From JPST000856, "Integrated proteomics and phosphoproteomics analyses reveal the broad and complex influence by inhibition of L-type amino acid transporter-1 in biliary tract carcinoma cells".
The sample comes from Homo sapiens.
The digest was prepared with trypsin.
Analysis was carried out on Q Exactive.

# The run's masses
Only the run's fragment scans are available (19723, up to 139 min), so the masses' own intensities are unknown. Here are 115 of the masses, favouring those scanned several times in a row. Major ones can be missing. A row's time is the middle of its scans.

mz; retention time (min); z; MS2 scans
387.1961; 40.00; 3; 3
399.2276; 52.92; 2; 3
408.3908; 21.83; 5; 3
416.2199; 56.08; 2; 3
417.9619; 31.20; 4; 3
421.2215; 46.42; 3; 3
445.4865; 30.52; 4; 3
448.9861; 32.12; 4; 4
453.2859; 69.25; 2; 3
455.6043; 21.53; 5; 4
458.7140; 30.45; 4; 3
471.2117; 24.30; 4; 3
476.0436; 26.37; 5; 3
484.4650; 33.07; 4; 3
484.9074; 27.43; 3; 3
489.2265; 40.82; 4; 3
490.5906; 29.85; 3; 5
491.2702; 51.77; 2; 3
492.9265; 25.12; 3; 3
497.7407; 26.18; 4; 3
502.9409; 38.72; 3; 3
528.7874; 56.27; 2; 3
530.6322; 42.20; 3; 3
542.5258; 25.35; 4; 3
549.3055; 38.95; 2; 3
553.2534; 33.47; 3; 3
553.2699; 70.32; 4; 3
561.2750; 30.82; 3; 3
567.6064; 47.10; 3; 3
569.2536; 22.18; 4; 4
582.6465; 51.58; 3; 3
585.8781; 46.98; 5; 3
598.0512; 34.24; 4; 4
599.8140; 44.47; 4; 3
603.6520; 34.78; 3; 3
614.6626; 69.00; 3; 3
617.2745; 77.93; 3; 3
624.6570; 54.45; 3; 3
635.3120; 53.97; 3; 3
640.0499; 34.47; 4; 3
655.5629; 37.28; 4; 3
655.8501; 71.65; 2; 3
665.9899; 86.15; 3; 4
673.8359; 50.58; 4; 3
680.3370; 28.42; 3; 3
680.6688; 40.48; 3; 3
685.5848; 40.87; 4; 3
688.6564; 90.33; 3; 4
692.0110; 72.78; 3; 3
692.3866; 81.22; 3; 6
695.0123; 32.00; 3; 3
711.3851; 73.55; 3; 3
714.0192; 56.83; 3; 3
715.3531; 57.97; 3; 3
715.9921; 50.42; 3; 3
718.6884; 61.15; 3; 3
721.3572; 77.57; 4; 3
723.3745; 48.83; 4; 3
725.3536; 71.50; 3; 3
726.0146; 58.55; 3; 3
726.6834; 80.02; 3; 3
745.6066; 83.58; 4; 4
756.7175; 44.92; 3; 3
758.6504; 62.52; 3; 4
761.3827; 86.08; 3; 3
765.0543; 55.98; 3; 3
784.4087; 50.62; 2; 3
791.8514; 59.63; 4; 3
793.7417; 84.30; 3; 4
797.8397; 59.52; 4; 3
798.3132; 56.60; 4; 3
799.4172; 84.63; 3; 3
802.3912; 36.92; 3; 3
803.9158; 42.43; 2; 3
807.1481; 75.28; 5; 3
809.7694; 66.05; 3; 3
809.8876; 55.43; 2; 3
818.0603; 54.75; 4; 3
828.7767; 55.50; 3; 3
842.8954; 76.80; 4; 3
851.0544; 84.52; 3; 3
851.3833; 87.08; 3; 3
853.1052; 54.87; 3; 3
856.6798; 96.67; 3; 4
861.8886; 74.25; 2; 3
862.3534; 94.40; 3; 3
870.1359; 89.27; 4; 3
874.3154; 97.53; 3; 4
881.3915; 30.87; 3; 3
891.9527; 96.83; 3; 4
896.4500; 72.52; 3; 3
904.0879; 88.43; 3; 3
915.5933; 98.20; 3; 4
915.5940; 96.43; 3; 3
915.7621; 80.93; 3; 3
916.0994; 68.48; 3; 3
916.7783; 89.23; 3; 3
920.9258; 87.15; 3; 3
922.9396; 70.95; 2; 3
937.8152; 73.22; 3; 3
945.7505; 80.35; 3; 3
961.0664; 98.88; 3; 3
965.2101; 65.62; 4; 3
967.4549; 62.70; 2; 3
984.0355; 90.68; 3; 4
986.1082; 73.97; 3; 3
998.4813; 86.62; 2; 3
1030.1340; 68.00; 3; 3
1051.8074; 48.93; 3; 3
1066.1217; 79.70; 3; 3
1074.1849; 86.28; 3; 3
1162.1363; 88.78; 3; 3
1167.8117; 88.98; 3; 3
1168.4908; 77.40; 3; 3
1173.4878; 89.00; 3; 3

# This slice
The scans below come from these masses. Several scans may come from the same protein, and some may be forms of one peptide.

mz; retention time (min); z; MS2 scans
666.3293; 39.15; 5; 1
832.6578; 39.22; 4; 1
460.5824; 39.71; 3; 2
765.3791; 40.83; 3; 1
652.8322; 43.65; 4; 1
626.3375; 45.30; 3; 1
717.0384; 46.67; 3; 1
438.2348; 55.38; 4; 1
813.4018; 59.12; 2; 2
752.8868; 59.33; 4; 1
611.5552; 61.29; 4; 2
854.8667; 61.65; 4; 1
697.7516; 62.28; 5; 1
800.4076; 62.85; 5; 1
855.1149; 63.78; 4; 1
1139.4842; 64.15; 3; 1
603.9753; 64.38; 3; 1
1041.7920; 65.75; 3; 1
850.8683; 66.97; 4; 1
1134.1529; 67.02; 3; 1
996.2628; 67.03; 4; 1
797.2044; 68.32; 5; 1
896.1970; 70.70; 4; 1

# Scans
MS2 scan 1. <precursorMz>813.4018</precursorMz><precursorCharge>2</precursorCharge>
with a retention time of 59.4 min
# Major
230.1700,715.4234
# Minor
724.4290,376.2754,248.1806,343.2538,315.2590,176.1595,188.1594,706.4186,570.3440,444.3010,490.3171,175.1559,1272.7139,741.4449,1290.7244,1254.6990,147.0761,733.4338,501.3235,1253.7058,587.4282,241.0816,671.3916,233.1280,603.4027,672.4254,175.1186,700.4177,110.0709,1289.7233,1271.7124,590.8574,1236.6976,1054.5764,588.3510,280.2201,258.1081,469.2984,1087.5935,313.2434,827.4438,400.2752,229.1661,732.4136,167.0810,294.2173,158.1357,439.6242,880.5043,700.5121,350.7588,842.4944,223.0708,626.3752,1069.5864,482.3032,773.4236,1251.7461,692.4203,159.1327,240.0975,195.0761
Best hit: [TMT6plex]-LTGST[Phospho]SS[Phospho]LNK[TMT6plex] (40%); else [TMT6plex]-LTGSTS[Phospho]S[Phospho]LNK[TMT6plex] (35%); else [TMT6plex]-LTGS[Phospho]TSS[Phospho]LNK[TMT6plex] (15%); else [TMT6plex]-LTGST[Phospho]S[Phospho]SLNK[TMT6plex] (5%)
The fragments leave the site open.
Source protein: Exocyst complex component 1 (EXOC1, Q9NV70)
Peak assignments under the best match:
230.1700 → whole tag
376.2754 → y1
343.2538 → b1
315.2590 → a1
570.3440 → b4-H2O
444.3010 → b2
490.3171 → y2
501.3235 → b3
671.3916 → b5-H3PO4
603.4027 → y3
672.4254 → y4-H3PO4
588.3510 → b4

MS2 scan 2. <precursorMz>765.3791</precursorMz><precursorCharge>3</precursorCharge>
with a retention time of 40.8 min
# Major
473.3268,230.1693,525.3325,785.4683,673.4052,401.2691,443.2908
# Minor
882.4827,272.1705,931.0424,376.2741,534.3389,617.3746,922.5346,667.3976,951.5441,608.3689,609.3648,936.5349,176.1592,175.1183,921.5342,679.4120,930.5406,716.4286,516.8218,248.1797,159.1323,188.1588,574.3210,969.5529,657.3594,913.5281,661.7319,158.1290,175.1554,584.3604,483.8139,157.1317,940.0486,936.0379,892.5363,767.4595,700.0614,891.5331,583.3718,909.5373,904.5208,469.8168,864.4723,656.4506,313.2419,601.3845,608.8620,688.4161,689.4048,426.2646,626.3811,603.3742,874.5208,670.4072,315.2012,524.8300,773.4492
Best hit: [TMT6plex]-GRPS[Phospho]K[TMT6plex]T[Phospho]PS[Phospho]PSQPK[TMT6plex] (98%)
Source protein: Sister chromatid cohesion protein PDS5 homolog B (PDS5B, Q9NTI5)
Peak assignments:
473.3268 → y2
230.1693 → whole tag
785.4683 → y5
443.2908 → b2
376.2741 → y1
951.5441 → y7-H3PO4
609.3648 → b4-H3PO4
574.3210 → b6-H3PO4++
584.3604 → y3-NH3
483.8139 → b5-H3PO4++
767.4595 → y5-H2O
583.3718 → y3-H2O
601.3845 → y3
688.4161 → y4
426.2646 → b2-NH3
670.4072 → y4-H2O

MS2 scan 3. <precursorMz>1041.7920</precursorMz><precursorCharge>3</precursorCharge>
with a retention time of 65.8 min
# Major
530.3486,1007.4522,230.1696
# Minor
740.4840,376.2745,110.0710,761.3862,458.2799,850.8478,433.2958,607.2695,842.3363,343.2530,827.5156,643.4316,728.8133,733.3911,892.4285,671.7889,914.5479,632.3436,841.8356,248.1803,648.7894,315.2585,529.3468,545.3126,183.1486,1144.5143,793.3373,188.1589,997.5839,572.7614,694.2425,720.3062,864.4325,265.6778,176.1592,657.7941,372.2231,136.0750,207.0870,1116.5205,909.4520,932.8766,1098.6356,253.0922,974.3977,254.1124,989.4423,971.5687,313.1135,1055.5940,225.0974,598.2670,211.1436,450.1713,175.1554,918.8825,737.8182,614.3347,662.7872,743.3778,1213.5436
Best hit: [TMT6plex]-LDSSEMDHS[Phospho]ENEDYTM[Oxidation]SSPLPGK[TMT6plex] (99%)
Source protein: Sister chromatid cohesion protein PDS5 homolog B (PDS5B, Q9NTI5)
Peak assignments:
530.3486 → y3
1007.4522 → b7
230.1696 → whole tag
740.4840 → y5
376.2745 → y1
110.0710 → imm. H
761.3862 → b5
458.2799 → b2
850.8478 → b13-H3PO4++
433.2958 → y2
607.2695 → b9-H3PO4++
343.2530 → b1
827.5156 → y6
643.4316 → y4
728.8133 → b11-H3PO4++
733.3911 → a5
892.4285 → b6
671.7889 → b10-H3PO4++
914.5479 → y7
632.3436 → b4
315.2585 → a1
545.3126 → b3
183.1486 → int PL-CO
1144.5143 → b8
793.3373 → b12-H3PO4++
997.5839 → y8-CH4SO
572.7614 → b8++
864.4325 → a6
265.6778 → y3++
136.0750 → imm. Y
1116.5205 → a8
1098.6356 → y9-CH4SO
253.0922 → int DH
989.4423 → b7-H2O
225.0974 → int DH-CO
211.1436 → int PL
614.3347 → b4-H2O
743.3778 → b5-H2O

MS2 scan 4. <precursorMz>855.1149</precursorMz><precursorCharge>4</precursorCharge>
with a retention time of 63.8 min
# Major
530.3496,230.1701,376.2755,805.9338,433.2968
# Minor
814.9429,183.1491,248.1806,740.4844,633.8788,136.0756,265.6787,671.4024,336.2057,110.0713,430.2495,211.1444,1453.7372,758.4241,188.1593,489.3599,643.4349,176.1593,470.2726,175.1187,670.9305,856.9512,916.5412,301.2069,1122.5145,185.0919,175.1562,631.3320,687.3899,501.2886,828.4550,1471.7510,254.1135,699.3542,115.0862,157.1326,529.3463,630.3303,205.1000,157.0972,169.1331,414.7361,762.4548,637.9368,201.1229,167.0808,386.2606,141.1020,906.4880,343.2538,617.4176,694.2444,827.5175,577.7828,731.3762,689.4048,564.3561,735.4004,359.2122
Best hit: [TMT6plex]-GRLDSSEM[Oxidation]DHSENEDY[Phospho]TMS[Phospho]SPLPGK[TMT6plex] as its M+1 isotope (15%); else [TMT6plex]-GRLDSSEM[Oxidation]DHSENEDYT[Phospho]MS[Phospho]SPLPGK[TMT6plex] as its M+1 isotope (10%); else [TMT6plex]-GRLDSSEM[Oxidation]DHSENEDY[Phospho]T[Phospho]MSSPLPGK[TMT6plex] as its M+1 isotope (5%); else [TMT6plex]-GRLDSSEM[Oxidation]DHS[Phospho]ENEDYTMS[Phospho]SPLPGK[TMT6plex] as its M+1 isotope (5%)
The fragments leave the site open.
Source protein: Sister chromatid cohesion protein PDS5 homolog B (PDS5B, Q9NTI5), if the peptide is right
Peak assignments under the best match:
530.3496 → y3
230.1701 → whole tag
376.2755 → y1
433.2968 → y2
183.1491 → int PL-CO
740.4844 → y5
136.0756 → imm. Y
265.6787 → y3++
671.4024 → b4
336.2057 → b4++
110.0713 → imm. H
211.1444 → int PL
643.4349 → y4
185.0919 → int SP
157.0972 → int SP-CO
167.0808 → int SP-H2O
827.5175 → y6

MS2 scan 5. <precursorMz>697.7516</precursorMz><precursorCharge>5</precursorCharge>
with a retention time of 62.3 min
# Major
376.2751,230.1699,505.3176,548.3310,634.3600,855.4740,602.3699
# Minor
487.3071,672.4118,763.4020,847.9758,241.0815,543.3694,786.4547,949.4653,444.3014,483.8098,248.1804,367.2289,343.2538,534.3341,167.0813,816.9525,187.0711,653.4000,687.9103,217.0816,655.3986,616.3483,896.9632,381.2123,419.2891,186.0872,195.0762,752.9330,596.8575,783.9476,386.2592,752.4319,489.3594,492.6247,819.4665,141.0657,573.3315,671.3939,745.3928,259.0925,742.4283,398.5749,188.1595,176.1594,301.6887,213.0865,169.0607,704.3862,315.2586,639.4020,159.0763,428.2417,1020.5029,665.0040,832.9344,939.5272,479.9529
Best hit: [TMT6plex]-LTVENS[Phospho]PK[TMT6plex]QEAGISEGQGTAGEEEEK[TMT6plex] (99%)
Source protein: Density-regulated protein (DENR, O43583)
Peak assignments:
376.2751 → y1
230.1699 → whole tag
505.3176 → y2
634.3600 → y3
855.4740 → b6-H3PO4
487.3071 → y2-H2O
672.4118 → b4
763.4020 → y4
847.9758 → b12-H3PO4++
241.0815 → int EE-H2O
543.3694 → b3
786.4547 → b5
949.4653 → y6
444.3014 → b2
343.2538 → b1
187.0711 → int EG
217.0816 → int SE
655.3986 → b8-H3PO4++
616.3483 → y3-H2O
896.9632 → b12++
186.0872 → int GQ
783.9476 → b10-H3PO4++
819.4665 → b11-H3PO4++
141.0657 → int GT-H2O
745.3928 → y4-H2O
259.0925 → int EE
169.0607 → int EG-H2O
704.3862 → b8++
315.2586 → a1
159.0763 → int GT
1020.5029 → y7
832.9344 → b10++

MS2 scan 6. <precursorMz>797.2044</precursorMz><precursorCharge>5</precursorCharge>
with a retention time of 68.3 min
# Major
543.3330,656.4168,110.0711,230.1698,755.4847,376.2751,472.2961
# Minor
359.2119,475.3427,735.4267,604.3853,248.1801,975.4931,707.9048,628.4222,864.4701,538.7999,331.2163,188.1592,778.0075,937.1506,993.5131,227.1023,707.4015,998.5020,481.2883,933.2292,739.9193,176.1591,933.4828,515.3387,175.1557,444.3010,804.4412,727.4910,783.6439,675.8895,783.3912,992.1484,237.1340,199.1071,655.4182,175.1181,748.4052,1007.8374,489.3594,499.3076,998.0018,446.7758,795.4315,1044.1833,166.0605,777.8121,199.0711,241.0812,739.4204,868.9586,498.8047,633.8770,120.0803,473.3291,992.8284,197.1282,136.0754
Best hit: [TMT6plex]-EIAIVHS[Phospho]DAEK[TMT6plex]EQEEEEQK[TMT6plex]QEMEVK[TMT6plex] (90%)
Source protein: Pinin (PNN, Q9H307)
Peak assignments:
543.3330 → b3
656.4168 → b4
110.0711 → imm. H
230.1698 → whole tag
755.4847 → b5
376.2751 → y1
472.2961 → b2
359.2119 → b1
475.3427 → y2
735.4267 → y4
604.3853 → y3
975.4931 → y6-NH3
628.4222 → a4
864.4701 → y5
538.7999 → b8-H3PO4++
331.2163 → a1
481.2883 → b7-H3PO4++
739.9193 → y8++ isotope
515.3387 → a3
444.3010 → a2
727.4910 → a5
237.1340 → int VH
446.7758 → b6++
795.4315 → y9-NH3++
739.4204 → y8++

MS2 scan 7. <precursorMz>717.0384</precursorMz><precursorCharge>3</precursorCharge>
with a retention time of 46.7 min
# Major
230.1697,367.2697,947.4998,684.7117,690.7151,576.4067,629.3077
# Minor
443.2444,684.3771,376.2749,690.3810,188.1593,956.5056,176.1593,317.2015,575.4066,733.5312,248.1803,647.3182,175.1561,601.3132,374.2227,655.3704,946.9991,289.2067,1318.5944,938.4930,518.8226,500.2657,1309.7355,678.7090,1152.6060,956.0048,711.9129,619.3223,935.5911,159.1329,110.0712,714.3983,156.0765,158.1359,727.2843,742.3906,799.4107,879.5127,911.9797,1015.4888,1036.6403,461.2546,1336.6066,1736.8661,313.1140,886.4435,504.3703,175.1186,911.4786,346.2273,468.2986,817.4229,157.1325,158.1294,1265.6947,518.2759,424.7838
Best hit: [TMT6plex]-SGS[Phospho]GEIGSETSDK[TMT6plex]K[TMT6plex] (99%)
Source protein: Bridge-like lipid transfer protein family member 3B (BLTP3B, A0JNW5)
Peak assignments:
230.1697 → whole tag
367.2697 → y2++
684.7117 → parent-H3PO4+++ isotope
629.3077 → b5-H3PO4
443.2444 → b3-H3PO4
684.3771 → parent-H3PO4+++
376.2749 → y1
317.2015 → b1
733.5312 → y2
374.2227 → b2
655.3704 → y8++
289.2067 → a1
1318.5944 → b12-H3PO4
518.8226 → y5++
500.2657 → b4-H3PO4
1309.7355 → y8
711.9129 → y9++
935.5911 → y4
727.2843 → b5
742.3906 → b6-H3PO4
799.4107 → b7-H3PO4
1015.4888 → b9-H3PO4
1036.6403 → y5
886.4435 → b8-H3PO4
346.2273 → a2
468.2986 → y4++
424.7838 → y3++

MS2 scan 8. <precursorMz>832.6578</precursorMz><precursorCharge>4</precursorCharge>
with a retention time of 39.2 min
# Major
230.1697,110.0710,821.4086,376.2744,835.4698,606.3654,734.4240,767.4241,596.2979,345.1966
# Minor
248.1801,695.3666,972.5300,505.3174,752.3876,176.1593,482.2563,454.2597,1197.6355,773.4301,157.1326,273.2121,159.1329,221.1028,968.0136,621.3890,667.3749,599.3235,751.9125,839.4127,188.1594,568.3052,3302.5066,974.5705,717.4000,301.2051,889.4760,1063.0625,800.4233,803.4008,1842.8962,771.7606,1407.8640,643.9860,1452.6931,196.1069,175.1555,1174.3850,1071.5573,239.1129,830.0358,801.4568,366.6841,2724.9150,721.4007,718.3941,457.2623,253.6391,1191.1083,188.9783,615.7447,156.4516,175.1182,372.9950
Best hit: [TMT6plex]-DHNVGSPPK[TMT6plex]S[Phospho]PTHAS[Phospho]PQHTQTEK[TMT6plex] (45%); else [TMT6plex]-DHNVGSPPK[TMT6plex]SPT[Phospho]HAS[Phospho]PQHTQTEK[TMT6plex] (15%); else [TMT6plex]-DHNVGS[Phospho]PPK[TMT6plex]SPTHAS[Phospho]PQHTQTEK[TMT6plex] (15%); else [TMT6plex]-DHNVGSPPK[TMT6plex]S[Phospho]PT[Phospho]HASPQHTQTEK[TMT6plex] (10%)
The fragments leave the site open.
Source protein: Bridge-like lipid transfer protein family member 3B (BLTP3B, A0JNW5)
Peak assignments under the best match:
230.1697 → whole tag
110.0710 → imm. H
821.4086 → b6-H2O
376.2744 → y1
835.4698 → y5
606.3654 → y3
734.4240 → y4
596.2979 → b3
345.1966 → b1
695.3666 → b4
972.5300 → y6
505.3174 → y2
752.3876 → b5
482.2563 → b2
454.2597 → a2
1197.6355 → y8
221.1028 → int TH-H2O
667.3749 → a4
599.3235 → y8++
839.4127 → b6
568.3052 → a3
717.4000 → y4-NH3
239.1129 → int TH

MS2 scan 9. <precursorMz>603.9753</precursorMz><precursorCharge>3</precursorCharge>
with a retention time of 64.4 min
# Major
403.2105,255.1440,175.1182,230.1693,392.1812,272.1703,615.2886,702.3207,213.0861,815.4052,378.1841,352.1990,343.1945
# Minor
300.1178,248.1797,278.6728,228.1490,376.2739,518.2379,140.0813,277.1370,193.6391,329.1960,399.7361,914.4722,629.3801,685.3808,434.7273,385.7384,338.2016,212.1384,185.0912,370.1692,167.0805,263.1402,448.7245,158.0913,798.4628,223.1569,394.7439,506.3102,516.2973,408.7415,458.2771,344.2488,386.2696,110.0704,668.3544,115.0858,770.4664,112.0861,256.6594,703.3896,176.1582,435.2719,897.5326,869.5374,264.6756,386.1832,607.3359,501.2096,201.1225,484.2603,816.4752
Best hit: [TMT6plex]-RS[Phospho]TELVLSPDMPR (95%)
Source protein: RB1-inducible coiled-coil protein 1 (RB1CC1, Q8TDY2)
Peak assignments:
403.2105 → y3
255.1440 → y2-NH3
175.1182 → y1
230.1693 → whole tag
392.1812 → b4++
272.1703 → y2
615.2886 → y5
702.3207 → y6
213.0861 → int PD
815.4052 → y7
343.1945 → b4-H3PO4++
300.1178 → int SPD
278.6728 → b3-H3PO4++
228.1490 → b2-H3PO4++
518.2379 → y4
277.1370 → b2++
193.6391 → b1++
399.7361 → b5-H3PO4++
914.4722 → y8
685.3808 → b4-H3PO4
185.0912 → int SP
167.0805 → int SP-H2O
448.7245 → b5++
158.0913 → y1-NH3
798.4628 → b5-H3PO4
386.2696 → b1
112.0861 → imm. R-NH3
897.5326 → b6-H3PO4
386.1832 → y3-NH3
501.2096 → y4-NH3
201.1225 → int LS

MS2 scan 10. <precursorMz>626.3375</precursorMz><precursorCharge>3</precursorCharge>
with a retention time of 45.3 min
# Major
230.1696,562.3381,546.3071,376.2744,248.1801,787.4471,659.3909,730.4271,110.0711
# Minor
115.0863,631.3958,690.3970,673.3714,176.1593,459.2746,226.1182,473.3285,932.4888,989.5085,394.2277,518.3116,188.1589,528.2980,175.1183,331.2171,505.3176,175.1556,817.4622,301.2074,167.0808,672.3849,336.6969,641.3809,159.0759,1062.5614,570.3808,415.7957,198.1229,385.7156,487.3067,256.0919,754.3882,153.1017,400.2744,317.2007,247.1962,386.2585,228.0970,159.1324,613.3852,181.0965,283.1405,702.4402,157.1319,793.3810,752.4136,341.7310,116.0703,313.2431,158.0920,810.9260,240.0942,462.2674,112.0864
Best hit: [TMT6plex]-TQSIASDGTPQGEK[TMT6plex] (99%)
Source protein: E3 ubiquitin-protein ligase HUWE1 (HUWE1, Q7Z6Z7)
Peak assignments:
230.1696 → whole tag
562.3381 → y3
546.3071 → b3
376.2744 → y1
787.4471 → y5
659.3909 → b4
730.4271 → b5
631.3958 → a4
690.3970 → y4
673.3714 → y4-NH3
459.2746 → b2
226.1182 → int PQ
932.4888 → b7
989.5085 → b8
394.2277 → y5++
518.3116 → a3
528.2980 → b3-H2O
331.2171 → b1
505.3176 → y2
817.4622 → b6
672.3849 → y4-H2O
336.6969 → y4-H2O++
641.3809 → b4-H2O
159.0759 → int AS
198.1229 → int PQ-CO
385.7156 → y5-NH3++
487.3067 → y2-H2O
283.1405 → int PQG

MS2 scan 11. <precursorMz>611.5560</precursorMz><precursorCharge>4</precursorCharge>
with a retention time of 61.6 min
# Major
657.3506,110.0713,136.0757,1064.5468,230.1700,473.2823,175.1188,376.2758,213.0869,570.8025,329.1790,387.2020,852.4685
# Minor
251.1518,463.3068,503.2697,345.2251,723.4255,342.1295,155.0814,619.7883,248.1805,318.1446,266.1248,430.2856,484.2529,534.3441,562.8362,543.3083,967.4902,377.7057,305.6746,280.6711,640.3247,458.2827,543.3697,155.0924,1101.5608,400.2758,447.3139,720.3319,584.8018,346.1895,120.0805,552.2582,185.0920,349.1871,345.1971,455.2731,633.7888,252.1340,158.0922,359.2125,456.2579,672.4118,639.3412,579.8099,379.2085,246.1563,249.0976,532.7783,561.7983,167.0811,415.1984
Best hit: [TMT6plex]-DRSS[Phospho]PPPGYIPDELHQVAR (80%); else [TMT6plex]-DRS[Phospho]SPPPGYIPDELHQVAR (20%)
The fragments leave the site open.
Source protein: Mitogen-activated protein kinase kinase kinase 2 (MAP3K2, Q9Y2U5)
Peak assignments under the best match:
657.3506 → b4-H3PO4
110.0713 → imm. H
136.0757 → imm. Y
1064.5468 → y9
230.1700 → whole tag
473.2823 → y4
175.1188 → y1
213.0869 → int PD
329.1790 → b4-H3PO4++
852.4685 → y7
251.1518 → b2++
503.2697 → b8-H3PO4++
345.2251 → y3
723.4255 → y6
342.1295 → int PDE
155.0814 → int PG
318.1446 → int PGY
266.1248 → int HQ
484.2529 → y8++
967.4902 → y8
377.7057 → b5-H3PO4++
305.6746 → y5++
720.3319 → int PDELHQ
584.8018 → b9-H3PO4++
552.2582 → b8++
185.0920 → int PD-CO
349.1871 → int PPPG
345.1971 → b1
455.2731 → y4-H2O
633.7888 → b9++
252.1340 → int PPG
158.0922 → y1-NH3
456.2579 → y4-NH3
379.2085 → int LHQ
246.1563 → y2
532.7783 → y9++
415.1984 → int PPGY

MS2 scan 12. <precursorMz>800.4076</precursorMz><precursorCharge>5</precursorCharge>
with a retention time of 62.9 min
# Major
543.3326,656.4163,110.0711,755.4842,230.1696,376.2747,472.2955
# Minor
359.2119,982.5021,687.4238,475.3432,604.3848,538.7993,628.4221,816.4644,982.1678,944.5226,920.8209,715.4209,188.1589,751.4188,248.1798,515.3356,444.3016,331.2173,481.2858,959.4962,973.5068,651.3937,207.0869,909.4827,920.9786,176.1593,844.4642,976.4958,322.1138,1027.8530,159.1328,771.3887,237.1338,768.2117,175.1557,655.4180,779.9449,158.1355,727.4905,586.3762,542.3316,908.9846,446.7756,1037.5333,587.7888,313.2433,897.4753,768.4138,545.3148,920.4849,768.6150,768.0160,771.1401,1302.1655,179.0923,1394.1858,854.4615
Compared with scan 6, this peptide measures about 16.02 Da heavier. The peaks in common include that scan's b2, b3, b4, b5, b6++, y1, y2 and y3.
Best hit: [TMT6plex]-EIAIVHS[Phospho]DAEK[TMT6plex]EQEEEEQK[TMT6plex]QEM[Oxidation]EVK[TMT6plex] (99%)
Source protein: Pinin (PNN, Q9H307)
Peak assignments:
543.3326 → b3
656.4163 → b4
110.0711 → imm. H
755.4842 → b5
230.1696 → whole tag
376.2747 → y1
472.2955 → b2
359.2119 → b1
687.4238 → y4-CH4SO
475.3432 → y2
604.3848 → y3
538.7993 → b8-H3PO4++
628.4221 → a4
816.4644 → y5-CH4SO
944.5226 → y6-CH4SO
751.4188 → y4
515.3356 → a3
444.3016 → a2
331.2173 → a1
481.2858 → b7-H3PO4++
237.1338 → int VH
727.4905 → a5
586.3762 → y3-H2O
446.7756 → b6++
587.7888 → b8++

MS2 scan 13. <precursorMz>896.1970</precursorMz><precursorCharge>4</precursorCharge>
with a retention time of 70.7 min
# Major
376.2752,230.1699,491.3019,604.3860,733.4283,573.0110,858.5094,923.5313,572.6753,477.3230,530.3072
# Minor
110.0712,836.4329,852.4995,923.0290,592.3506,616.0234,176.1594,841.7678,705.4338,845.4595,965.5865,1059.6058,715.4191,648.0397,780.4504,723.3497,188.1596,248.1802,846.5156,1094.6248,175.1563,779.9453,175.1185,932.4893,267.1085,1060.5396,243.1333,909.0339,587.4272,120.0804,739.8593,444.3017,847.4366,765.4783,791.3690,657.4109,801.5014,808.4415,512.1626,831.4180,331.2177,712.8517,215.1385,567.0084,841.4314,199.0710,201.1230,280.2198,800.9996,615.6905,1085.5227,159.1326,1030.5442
Best hit: [TMT6plex]-K[TMT6plex]VEEDLK[TMT6plex]ADEPSS[Phospho]EES[Phospho]DLEIDK[TMT6plex] (45%); else [TMT6plex]-K[TMT6plex]VEEDLK[TMT6plex]ADEPS[Phospho]SEES[Phospho]DLEIDK[TMT6plex] (40%); else [TMT6plex]-K[TMT6plex]VEEDLK[TMT6plex]ADEPS[Phospho]S[Phospho]EESDLEIDK[TMT6plex] (10%)
The fragments leave the site open.
Source protein: Putative protein FAM10A4 (ST13P4, Q8IZP2) (or a close relative)
Peak assignments under the best match:
376.2752 → y1
230.1699 → whole tag
491.3019 → y2
604.3860 → y3
733.4283 → y4
573.0110 → b9+++ isotope
858.5094 → b9++
923.5313 → b10++ isotope
572.6753 → b9+++
530.3072 → b5++
923.0290 → b10++
1059.6058 → b5
715.4191 → y4-H2O
648.0397 → b11+++
846.5156 → y5
243.1333 → int LE
587.4272 → b1
765.4783 → b7++
657.4109 → int DLK[TMT6plex]A
801.5014 → b8++ isotope
215.1385 → int LE-CO
800.9996 → b8++
615.6905 → b10+++

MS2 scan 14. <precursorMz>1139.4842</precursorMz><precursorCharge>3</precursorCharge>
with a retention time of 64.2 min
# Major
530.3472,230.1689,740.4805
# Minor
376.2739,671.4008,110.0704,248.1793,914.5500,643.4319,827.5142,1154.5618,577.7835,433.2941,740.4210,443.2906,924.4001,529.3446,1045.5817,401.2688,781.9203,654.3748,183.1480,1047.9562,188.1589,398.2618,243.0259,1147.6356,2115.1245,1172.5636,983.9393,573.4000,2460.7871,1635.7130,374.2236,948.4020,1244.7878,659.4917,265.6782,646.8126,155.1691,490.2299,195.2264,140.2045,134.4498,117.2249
Best hit: [TMT6plex]-GRLDS[Phospho]S[Phospho]EM[Oxidation]DHSENEDYTMSSPLPGK[TMT6plex] (15%); else [TMT6plex]-GRLDS[Phospho]SEM[Oxidation]DHS[Phospho]ENEDYTMSSPLPGK[TMT6plex] (15%); else [TMT6plex]-GRLDS[Phospho]SEM[Oxidation]DHSENEDYT[Phospho]MSSPLPGK[TMT6plex] (10%); else [TMT6plex]-GRLDSS[Phospho]EM[Oxidation]DHS[Phospho]ENEDYTMSSPLPGK[TMT6plex] (10%)
The fragments leave the site open.
Source protein: Sister chromatid cohesion protein PDS5 homolog B (PDS5B, Q9NTI5), if the peptide is right
Peak assignments under the best match:
530.3472 → y3
230.1689 → whole tag
740.4805 → y5
376.2739 → y1
671.4008 → b4
110.0704 → imm. H
914.5500 → y7
643.4319 → y4
827.5142 → y6
433.2941 → y2
740.4210 → b5-H3PO4
443.2906 → b2
1045.5817 → y8
654.3748 → b4-NH3
265.6782 → y3++

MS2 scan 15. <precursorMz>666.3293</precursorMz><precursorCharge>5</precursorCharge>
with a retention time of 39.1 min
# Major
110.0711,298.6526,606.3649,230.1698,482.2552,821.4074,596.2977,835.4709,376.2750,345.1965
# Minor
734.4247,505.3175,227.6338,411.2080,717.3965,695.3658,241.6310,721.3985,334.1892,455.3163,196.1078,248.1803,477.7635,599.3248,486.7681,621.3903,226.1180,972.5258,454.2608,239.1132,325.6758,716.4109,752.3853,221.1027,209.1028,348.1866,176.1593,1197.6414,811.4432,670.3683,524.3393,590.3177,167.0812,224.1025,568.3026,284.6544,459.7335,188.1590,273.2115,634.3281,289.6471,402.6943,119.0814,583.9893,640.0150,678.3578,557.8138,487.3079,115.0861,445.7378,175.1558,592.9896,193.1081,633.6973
Best hit: [TMT6plex]-DHNVGS[Phospho]PPK[TMT6plex]S[Phospho]PTHASPQHTQTEK[TMT6plex] (60%); else [TMT6plex]-DHNVGS[Phospho]PPK[TMT6plex]SPTHAS[Phospho]PQHTQTEK[TMT6plex] (20%); else [TMT6plex]-DHNVGS[Phospho]PPK[TMT6plex]SPT[Phospho]HASPQHTQTEK[TMT6plex] (15%)
The fragments leave the site open.
Source protein: Bridge-like lipid transfer protein family member 3B (BLTP3B, A0JNW5)
Peak assignments under the best match:
110.0711 → imm. H
298.6526 → b3++
606.3649 → y3
230.1698 → whole tag
482.2552 → b2
821.4074 → b6-H3PO4
596.2977 → b3
835.4709 → y5
376.2750 → y1
345.1965 → b1
734.4247 → y4
505.3175 → y2
411.2080 → b6-H3PO4++
717.3965 → y4-NH3
695.3658 → b4
241.6310 → b2++
455.3163 → int PK[TMT6plex]
477.7635 → y6-H2O++
599.3248 → y8++
486.7681 → y6++
226.1180 → int PQ
972.5258 → y6
454.2608 → a2
239.1132 → int TH
716.4109 → y4-H2O
752.3853 → b5
221.1027 → int TH-H2O
209.1028 → int HA
348.1866 → b4++
1197.6414 → y8
590.3177 → y8-H2O++
568.3026 → a3
459.7335 → b7-H3PO4++
634.3281 → y9-NH3++
289.6471 → b3-H2O++
678.3578 → y10++
487.3079 → y2-H2O

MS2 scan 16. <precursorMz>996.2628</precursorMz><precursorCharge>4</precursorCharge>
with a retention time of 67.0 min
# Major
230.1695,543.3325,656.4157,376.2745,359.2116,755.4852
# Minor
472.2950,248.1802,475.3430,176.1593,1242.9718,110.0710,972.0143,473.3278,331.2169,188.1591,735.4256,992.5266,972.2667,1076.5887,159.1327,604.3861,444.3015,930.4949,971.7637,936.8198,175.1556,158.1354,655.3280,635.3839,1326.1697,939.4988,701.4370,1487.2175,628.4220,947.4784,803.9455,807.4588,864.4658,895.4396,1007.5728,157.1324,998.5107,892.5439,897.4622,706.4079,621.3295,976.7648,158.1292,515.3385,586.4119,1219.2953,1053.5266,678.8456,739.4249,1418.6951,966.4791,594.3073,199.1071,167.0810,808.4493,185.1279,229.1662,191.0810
Same neutral mass as scan 6, in a different charge state. The peaks in common include that scan's b4, b5, y1, y2, y3, y4, y5 and y8++.
Best hit: [TMT6plex]-EIAIVHS[Phospho]DAEK[TMT6plex]EQEEEEQK[TMT6plex]QEMEVK[TMT6plex] (99%)
Source protein: Pinin (PNN, Q9H307)
Peak assignments:
230.1695 → whole tag
543.3325 → b3
656.4157 → b4
376.2745 → y1
359.2116 → b1
755.4852 → b5
472.2950 → b2
475.3430 → y2
110.0710 → imm. H
972.0143 → parent-H3PO4++++ isotope
331.2169 → a1
735.4256 → y4
992.5266 → y6
972.2667 → parent-H3PO4++++ 2nd isotope
1076.5887 → b8-H3PO4
604.3861 → y3
444.3015 → a2
971.7637 → parent-H3PO4++++
936.8198 → y17+++
628.4220 → a4
803.9455 → y9++
864.4658 → y5
157.1324 → int IA-CO
892.5439 → b6
515.3385 → a3
739.4249 → y8++
185.1279 → int IA

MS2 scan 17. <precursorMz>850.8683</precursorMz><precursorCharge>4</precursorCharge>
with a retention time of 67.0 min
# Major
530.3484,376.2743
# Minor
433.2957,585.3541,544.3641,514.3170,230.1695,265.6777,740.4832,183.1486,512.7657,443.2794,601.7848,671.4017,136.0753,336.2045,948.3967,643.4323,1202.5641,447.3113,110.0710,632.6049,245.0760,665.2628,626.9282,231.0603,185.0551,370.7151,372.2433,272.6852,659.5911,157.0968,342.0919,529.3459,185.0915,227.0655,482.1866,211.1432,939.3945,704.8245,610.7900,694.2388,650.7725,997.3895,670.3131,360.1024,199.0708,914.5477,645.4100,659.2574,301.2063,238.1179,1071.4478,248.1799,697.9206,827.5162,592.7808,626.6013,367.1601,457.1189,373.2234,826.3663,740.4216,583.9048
Relative to scan 3, this peptide measures about 277.09 Da heavier. Recurring here: that scan's y1, y2, y3, y3++, y4, y5, y6 and y7.
Best hit: [TMT6plex]-GRLDS[Phospho]SEMDHS[Phospho]ENEDYTMSSPLPGK[TMT6plex] (80%); else [TMT6plex]-GRLDSS[Phospho]EMDHS[Phospho]ENEDYTMSSPLPGK[TMT6plex] (5%)
The fragments leave the site open.
Source protein: Sister chromatid cohesion protein PDS5 homolog B (PDS5B, Q9NTI5)
Peak assignments under the best match:
530.3484 → y3
376.2743 → y1
433.2957 → y2
230.1695 → whole tag
265.6777 → y3++
740.4832 → y5
183.1486 → int PL-CO
601.7848 → b9-H3PO4++
671.4017 → b4
136.0753 → imm. Y
336.2045 → b4++
643.4323 → y4
1202.5641 → b9-H3PO4
110.0710 → imm. H
245.0760 → int ED
370.7151 → b5-H3PO4++
157.0968 → int SP-CO
185.0915 → int SP
227.0655 → int ED-H2O
211.1432 → int PL
650.7725 → b9++
997.3895 → b15-H3PO4++
670.3131 → b10-H3PO4++
914.5477 → y7
697.9206 → b15+++
827.5162 → y6
826.3663 → parent-H3PO4++++
740.4216 → b5-H3PO4

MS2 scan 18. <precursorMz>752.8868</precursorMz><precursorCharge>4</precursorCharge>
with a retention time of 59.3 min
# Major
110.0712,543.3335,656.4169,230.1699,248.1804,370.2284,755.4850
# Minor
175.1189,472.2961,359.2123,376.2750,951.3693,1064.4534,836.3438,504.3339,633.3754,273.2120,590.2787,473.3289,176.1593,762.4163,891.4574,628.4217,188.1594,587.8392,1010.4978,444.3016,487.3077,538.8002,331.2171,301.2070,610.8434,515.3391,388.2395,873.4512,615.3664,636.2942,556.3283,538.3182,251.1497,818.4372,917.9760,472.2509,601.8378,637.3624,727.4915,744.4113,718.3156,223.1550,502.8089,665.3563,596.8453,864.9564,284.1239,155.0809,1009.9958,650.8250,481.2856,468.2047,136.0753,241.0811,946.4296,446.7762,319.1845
Against scan 6, this peptide measures about 973.47 Da lighter. Recurring here: scan 6's b1, b2, b3, b4, b5, b6++ and y1.
Best hit: [TMT6plex]-EIAIVHS[Phospho]DAEK[TMT6plex]EQEEEEQK[TMT6plex] (90%)
Source protein: Pinin (PNN, Q9H307)
Peak assignments:
110.0712 → imm. H
543.3335 → b3
656.4169 → b4
230.1699 → whole tag
755.4850 → b5
472.2961 → b2
359.2123 → b1
376.2750 → y1
504.3339 → y2
633.3754 → y3
762.4163 → y4
891.4574 → y5
628.4217 → a4
1010.4978 → y13-H3PO4++ isotope
444.3016 → a2
487.3077 → y2-NH3
538.8002 → b8-H3PO4++
331.2171 → a1
515.3391 → a3
873.4512 → y5-H2O
615.3664 → y3-H2O
917.9760 → y11++
727.4915 → a5
744.4113 → y4-H2O
1009.9958 → y13-H3PO4++
481.2856 → b7-H3PO4++
446.7762 → b6++

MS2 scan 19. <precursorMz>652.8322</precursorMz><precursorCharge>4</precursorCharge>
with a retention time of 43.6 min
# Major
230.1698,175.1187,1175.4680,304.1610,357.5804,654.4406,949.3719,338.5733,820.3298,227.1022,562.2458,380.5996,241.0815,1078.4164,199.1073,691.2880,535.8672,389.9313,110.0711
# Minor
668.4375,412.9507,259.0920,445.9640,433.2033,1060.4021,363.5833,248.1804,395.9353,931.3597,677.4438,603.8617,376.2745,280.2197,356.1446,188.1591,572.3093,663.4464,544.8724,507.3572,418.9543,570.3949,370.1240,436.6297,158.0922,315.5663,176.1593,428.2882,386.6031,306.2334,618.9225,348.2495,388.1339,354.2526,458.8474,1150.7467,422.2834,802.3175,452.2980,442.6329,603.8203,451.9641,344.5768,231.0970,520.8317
Best hit: [TMT6plex]-K[TMT6plex]K[TMT6plex]S[Phospho]GPPAPEEEEEEER (99%)
Source protein: Sister chromatid cohesion protein PDS5 homolog B (PDS5B, Q9NTI5)
Peak assignments:
230.1698 → whole tag
175.1187 → y1
1175.4680 → y9
304.1610 → y2
949.3719 → y7
820.3298 → y6
562.2458 → y4
1078.4164 → y8
691.2880 → y5
535.8672 → b4-H3PO4++
668.4375 → b7-H3PO4++
433.2033 → y3
1060.4021 → y8-H2O
931.3597 → y7-H2O
356.1446 → int PEE
507.3572 → b3-H3PO4++
370.1240 → int EEE-H2O
158.0922 → y1-NH3
315.5663 → b2+++
388.1339 → int EEE
802.3175 → y6-H2O

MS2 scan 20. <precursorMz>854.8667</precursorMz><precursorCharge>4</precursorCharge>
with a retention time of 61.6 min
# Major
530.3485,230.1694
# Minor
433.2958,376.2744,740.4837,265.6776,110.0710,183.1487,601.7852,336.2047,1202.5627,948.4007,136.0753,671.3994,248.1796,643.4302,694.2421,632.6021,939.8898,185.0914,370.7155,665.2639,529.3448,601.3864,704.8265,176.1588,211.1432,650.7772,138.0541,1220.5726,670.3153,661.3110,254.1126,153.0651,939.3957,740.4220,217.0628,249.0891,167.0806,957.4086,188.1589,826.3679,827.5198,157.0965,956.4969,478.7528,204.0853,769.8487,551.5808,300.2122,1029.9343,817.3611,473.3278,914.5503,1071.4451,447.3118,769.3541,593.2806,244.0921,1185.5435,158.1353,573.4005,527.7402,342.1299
Best hit: [TMT6plex]-GRLDS[Phospho]SEMDHSENEDY[Phospho]TM[Oxidation]SSPLPGK[TMT6plex] (30%); else [TMT6plex]-GRLDS[Phospho]SEMDHSENEDYT[Phospho]M[Oxidation]SSPLPGK[TMT6plex] (30%); else [TMT6plex]-GRLDS[Phospho]SEMDHS[Phospho]ENEDYTM[Oxidation]SSPLPGK[TMT6plex] (20%)
The fragments leave the site open.
Source protein: Sister chromatid cohesion protein PDS5 homolog B (PDS5B, Q9NTI5)
Peak assignments under the best match:
530.3485 → y3
230.1694 → whole tag
433.2958 → y2
376.2744 → y1
740.4837 → y5
265.6776 → y3++
110.0710 → imm. H
183.1487 → int PL-CO
601.7852 → b9-H3PO4++
336.2047 → b4++
1202.5627 → b9-H3PO4
136.0753 → imm. Y
671.3994 → b4
643.4302 → y4
185.0914 → int SP
370.7155 → b5-H3PO4++
211.1432 → int PL
650.7772 → b9++
670.3153 → b10-H3PO4++
740.4220 → b5-H3PO4
249.0891 → int TM[Oxidation]
167.0806 → int SP-H2O
957.4086 → b15-H3PO4++
827.5198 → y6
157.0965 → int SP-CO
956.4969 → b7-H3PO4
478.7528 → b7-H3PO4++
914.5503 → y7
244.0921 → int EN
527.7402 → b7++

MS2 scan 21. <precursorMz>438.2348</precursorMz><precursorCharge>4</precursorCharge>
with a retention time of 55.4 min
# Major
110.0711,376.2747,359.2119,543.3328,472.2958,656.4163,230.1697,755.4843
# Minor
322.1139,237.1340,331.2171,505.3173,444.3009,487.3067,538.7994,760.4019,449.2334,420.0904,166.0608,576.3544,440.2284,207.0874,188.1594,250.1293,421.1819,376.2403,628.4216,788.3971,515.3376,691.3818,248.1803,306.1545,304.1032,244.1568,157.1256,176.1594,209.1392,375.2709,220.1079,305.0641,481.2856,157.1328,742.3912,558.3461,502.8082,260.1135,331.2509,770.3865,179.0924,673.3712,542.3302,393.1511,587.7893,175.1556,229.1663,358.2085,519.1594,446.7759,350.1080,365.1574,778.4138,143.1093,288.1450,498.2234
Relative to scan 18, this peptide measures about 1258.61 Da lighter. Recurring here: scan 18's b1, b2, b3, b4, b5, b6++ and y1.
Best hit: [TMT6plex]-EIAIVHS[Phospho]DAEK[TMT6plex] (99%)
Source protein: Pinin (PNN, Q9H307)
Peak assignments:
110.0711 → imm. H
376.2747 → y1
359.2119 → b1
543.3328 → b3
472.2958 → b2
656.4163 → b4
230.1697 → whole tag
755.4843 → b5
237.1340 → int VH
331.2171 → a1
505.3173 → y2
444.3009 → a2
487.3067 → y2-H2O
538.7994 → b8-H3PO4++
760.4019 → y5-H3PO4
449.2334 → y6-H3PO4++
420.0904 → int HS[Phospho]D
576.3544 → y3
421.1819 → y5-NH3++
628.4216 → a4
515.3376 → a3
691.3818 → y4
244.1568 → y2-H2O++
209.1392 → int VH-CO
305.0641 → int HS[Phospho]
481.2856 → b7-H3PO4++
558.3461 → y3-H2O
673.3712 → y4-H2O
587.7893 → b8++
519.1594 → int VHS[Phospho]D
446.7759 → b6++
498.2234 → y6++

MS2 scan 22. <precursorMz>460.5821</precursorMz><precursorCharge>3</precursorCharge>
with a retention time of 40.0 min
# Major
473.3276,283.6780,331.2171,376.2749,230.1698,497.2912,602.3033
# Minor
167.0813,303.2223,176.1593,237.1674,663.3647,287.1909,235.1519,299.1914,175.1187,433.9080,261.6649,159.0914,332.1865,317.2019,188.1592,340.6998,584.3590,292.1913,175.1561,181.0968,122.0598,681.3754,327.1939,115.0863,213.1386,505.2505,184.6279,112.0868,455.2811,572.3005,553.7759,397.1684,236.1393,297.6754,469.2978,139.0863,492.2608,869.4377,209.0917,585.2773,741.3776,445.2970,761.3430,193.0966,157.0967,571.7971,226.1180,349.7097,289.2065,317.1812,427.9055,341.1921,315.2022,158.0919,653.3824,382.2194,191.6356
Best hit: [TMT6plex]-TPS[Phospho]PSQPK[TMT6plex] (95%)
Source protein: Sister chromatid cohesion protein PDS5 homolog B (PDS5B, Q9NTI5)
Peak assignments:
473.3276 → y2
331.2171 → b1
376.2749 → y1
230.1698 → whole tag
497.2912 → b3-H3PO4
303.2223 → a1
237.1674 → y2++
584.3590 → y3-NH3
681.3754 → b5-H3PO4
761.3430 → b5-H2O

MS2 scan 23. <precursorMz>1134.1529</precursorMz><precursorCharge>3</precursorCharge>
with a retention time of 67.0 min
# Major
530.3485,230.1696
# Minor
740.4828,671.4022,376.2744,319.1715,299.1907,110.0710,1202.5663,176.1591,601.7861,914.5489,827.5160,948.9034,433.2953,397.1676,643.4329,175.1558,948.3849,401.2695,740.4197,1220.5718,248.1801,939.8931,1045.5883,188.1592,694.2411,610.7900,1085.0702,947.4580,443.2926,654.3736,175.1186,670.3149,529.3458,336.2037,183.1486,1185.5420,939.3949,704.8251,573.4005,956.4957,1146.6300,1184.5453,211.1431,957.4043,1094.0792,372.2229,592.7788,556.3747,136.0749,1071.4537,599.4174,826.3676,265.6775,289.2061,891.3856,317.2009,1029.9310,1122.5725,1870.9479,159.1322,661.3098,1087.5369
Best hit: [TMT6plex]-GRLDS[Phospho]SEMDHSENEDY[Phospho]TMSSPLPGK[TMT6plex] (45%); else [TMT6plex]-GRLDSS[Phospho]EMDHSENEDY[Phospho]TMSSPLPGK[TMT6plex] (20%); else [TMT6plex]-GRLDS[Phospho]SEMDHS[Phospho]ENEDYTMSSPLPGK[TMT6plex] (15%); else [TMT6plex]-GRLDSS[Phospho]EMDHS[Phospho]ENEDYTMSSPLPGK[TMT6plex] (5%)
The fragments leave the site open.
Source protein: Sister chromatid cohesion protein PDS5 homolog B (PDS5B, Q9NTI5)
Peak assignments under the best match:
530.3485 → y3
230.1696 → whole tag
740.4828 → y5
671.4022 → b4
376.2744 → y1
110.0710 → imm. H
1202.5663 → b9-H3PO4
601.7861 → b9-H3PO4++
914.5489 → y7
827.5160 → y6
433.2953 → y2
643.4329 → y4
740.4197 → b5-H3PO4
1045.5883 → y8
443.2926 → b2
654.3736 → b4-NH3
670.3149 → b10-H3PO4++
336.2037 → b4++
183.1486 → int PL-CO
956.4957 → b7-H3PO4
1146.6300 → y9
211.1431 → int PL
957.4043 → b15-H3PO4++
556.3747 → b3
136.0749 → imm. Y
265.6775 → y3++
1087.5369 → b8-H3PO4

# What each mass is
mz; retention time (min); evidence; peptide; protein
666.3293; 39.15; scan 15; [TMT6plex]-DHNVGS[Phospho]PPK[TMT6plex]S[Phospho]PTHASPQHTQTEK[TMT6plex] (site uncertain); BLTP3B
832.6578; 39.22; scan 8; [TMT6plex]-DHNVGSPPK[TMT6plex]S[Phospho]PTHAS[Phospho]PQHTQTEK[TMT6plex] (site uncertain); BLTP3B
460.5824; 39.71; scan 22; [TMT6plex]-TPS[Phospho]PSQPK[TMT6plex]; PDS5B
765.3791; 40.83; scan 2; [TMT6plex]-GRPS[Phospho]K[TMT6plex]T[Phospho]PS[Phospho]PSQPK[TMT6plex]; PDS5B
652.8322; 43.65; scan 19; [TMT6plex]-K[TMT6plex]K[TMT6plex]S[Phospho]GPPAPEEEEEEER; PDS5B
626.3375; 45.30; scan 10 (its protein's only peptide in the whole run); [TMT6plex]-TQSIASDGTPQGEK[TMT6plex]; HUWE1 (rests on one peptide)
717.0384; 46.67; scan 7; [TMT6plex]-SGS[Phospho]GEIGSETSDK[TMT6plex]K[TMT6plex]; BLTP3B
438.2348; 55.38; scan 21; [TMT6plex]-EIAIVHS[Phospho]DAEK[TMT6plex]; PNN
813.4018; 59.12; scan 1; [TMT6plex]-LTGST[Phospho]SS[Phospho]LNK[TMT6plex] (site uncertain); EXOC1
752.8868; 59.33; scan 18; [TMT6plex]-EIAIVHS[Phospho]DAEK[TMT6plex]EQEEEEQK[TMT6plex]; PNN
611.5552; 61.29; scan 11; [TMT6plex]-DRSS[Phospho]PPPGYIPDELHQVAR (site uncertain); MAP3K2
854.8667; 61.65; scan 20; [TMT6plex]-GRLDS[Phospho]SEMDHSENEDY[Phospho]TM[Oxidation]SSPLPGK[TMT6plex] (site uncertain); PDS5B
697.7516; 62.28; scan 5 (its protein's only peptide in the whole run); [TMT6plex]-LTVENS[Phospho]PK[TMT6plex]QEAGISEGQGTAGEEEEK[TMT6plex]; DENR (rests on one peptide)
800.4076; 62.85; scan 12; [TMT6plex]-EIAIVHS[Phospho]DAEK[TMT6plex]EQEEEEQK[TMT6plex]QEM[Oxidation]EVK[TMT6plex]; PNN
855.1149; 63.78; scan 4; [TMT6plex]-GRLDSSEM[Oxidation]DHSENEDY[Phospho]TMS[Phospho]SPLPGK[TMT6plex] as its M+1 isotope (only a guess); PDS5B, if the peptide is right
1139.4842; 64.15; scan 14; [TMT6plex]-GRLDS[Phospho]S[Phospho]EM[Oxidation]DHSENEDYTMSSPLPGK[TMT6plex] (only a guess); PDS5B, if the peptide is right
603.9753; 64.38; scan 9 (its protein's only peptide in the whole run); [TMT6plex]-RS[Phospho]TELVLSPDMPR; RB1CC1 (rests on one peptide)
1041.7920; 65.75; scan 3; [TMT6plex]-LDSSEMDHS[Phospho]ENEDYTM[Oxidation]SSPLPGK[TMT6plex]; PDS5B
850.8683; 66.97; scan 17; [TMT6plex]-GRLDS[Phospho]SEMDHS[Phospho]ENEDYTMSSPLPGK[TMT6plex] (site uncertain); PDS5B
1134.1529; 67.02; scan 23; [TMT6plex]-GRLDS[Phospho]SEMDHSENEDY[Phospho]TMSSPLPGK[TMT6plex] (site uncertain); PDS5B
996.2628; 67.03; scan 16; [TMT6plex]-EIAIVHS[Phospho]DAEK[TMT6plex]EQEEEEQK[TMT6plex]QEMEVK[TMT6plex]; PNN
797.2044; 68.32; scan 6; [TMT6plex]-EIAIVHS[Phospho]DAEK[TMT6plex]EQEEEEQK[TMT6plex]QEMEVK[TMT6plex]; PNN
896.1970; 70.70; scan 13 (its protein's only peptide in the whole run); [TMT6plex]-K[TMT6plex]VEEDLK[TMT6plex]ADEPSS[Phospho]EES[Phospho]DLEIDK[TMT6plex] (site uncertain); ST13P4 (or a close relative) (rests on one peptide)

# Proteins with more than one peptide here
- Scans 2, 3, 17, 19, 20, 22 and 23: 5 peptides of Sister chromatid cohesion protein PDS5 homolog B (PDS5B, Q9NTI5). These scans cover residues 1172-1196, 1317-1332 and 1376-1388 of its 1447 residues. Scans 4 and 14 may belong here too.
- Scans 6, 12, 16, 18 and 21: 3 peptides of Pinin (PNN, Q9H307). These scans cover residues 341-365 of its 717 residues.
- Scans 7, 8 and 15: 2 peptides of Bridge-like lipid transfer protein family member 3B (BLTP3B, A0JNW5). These scans cover residues 409-431 and 987-1000 of its 1464 residues.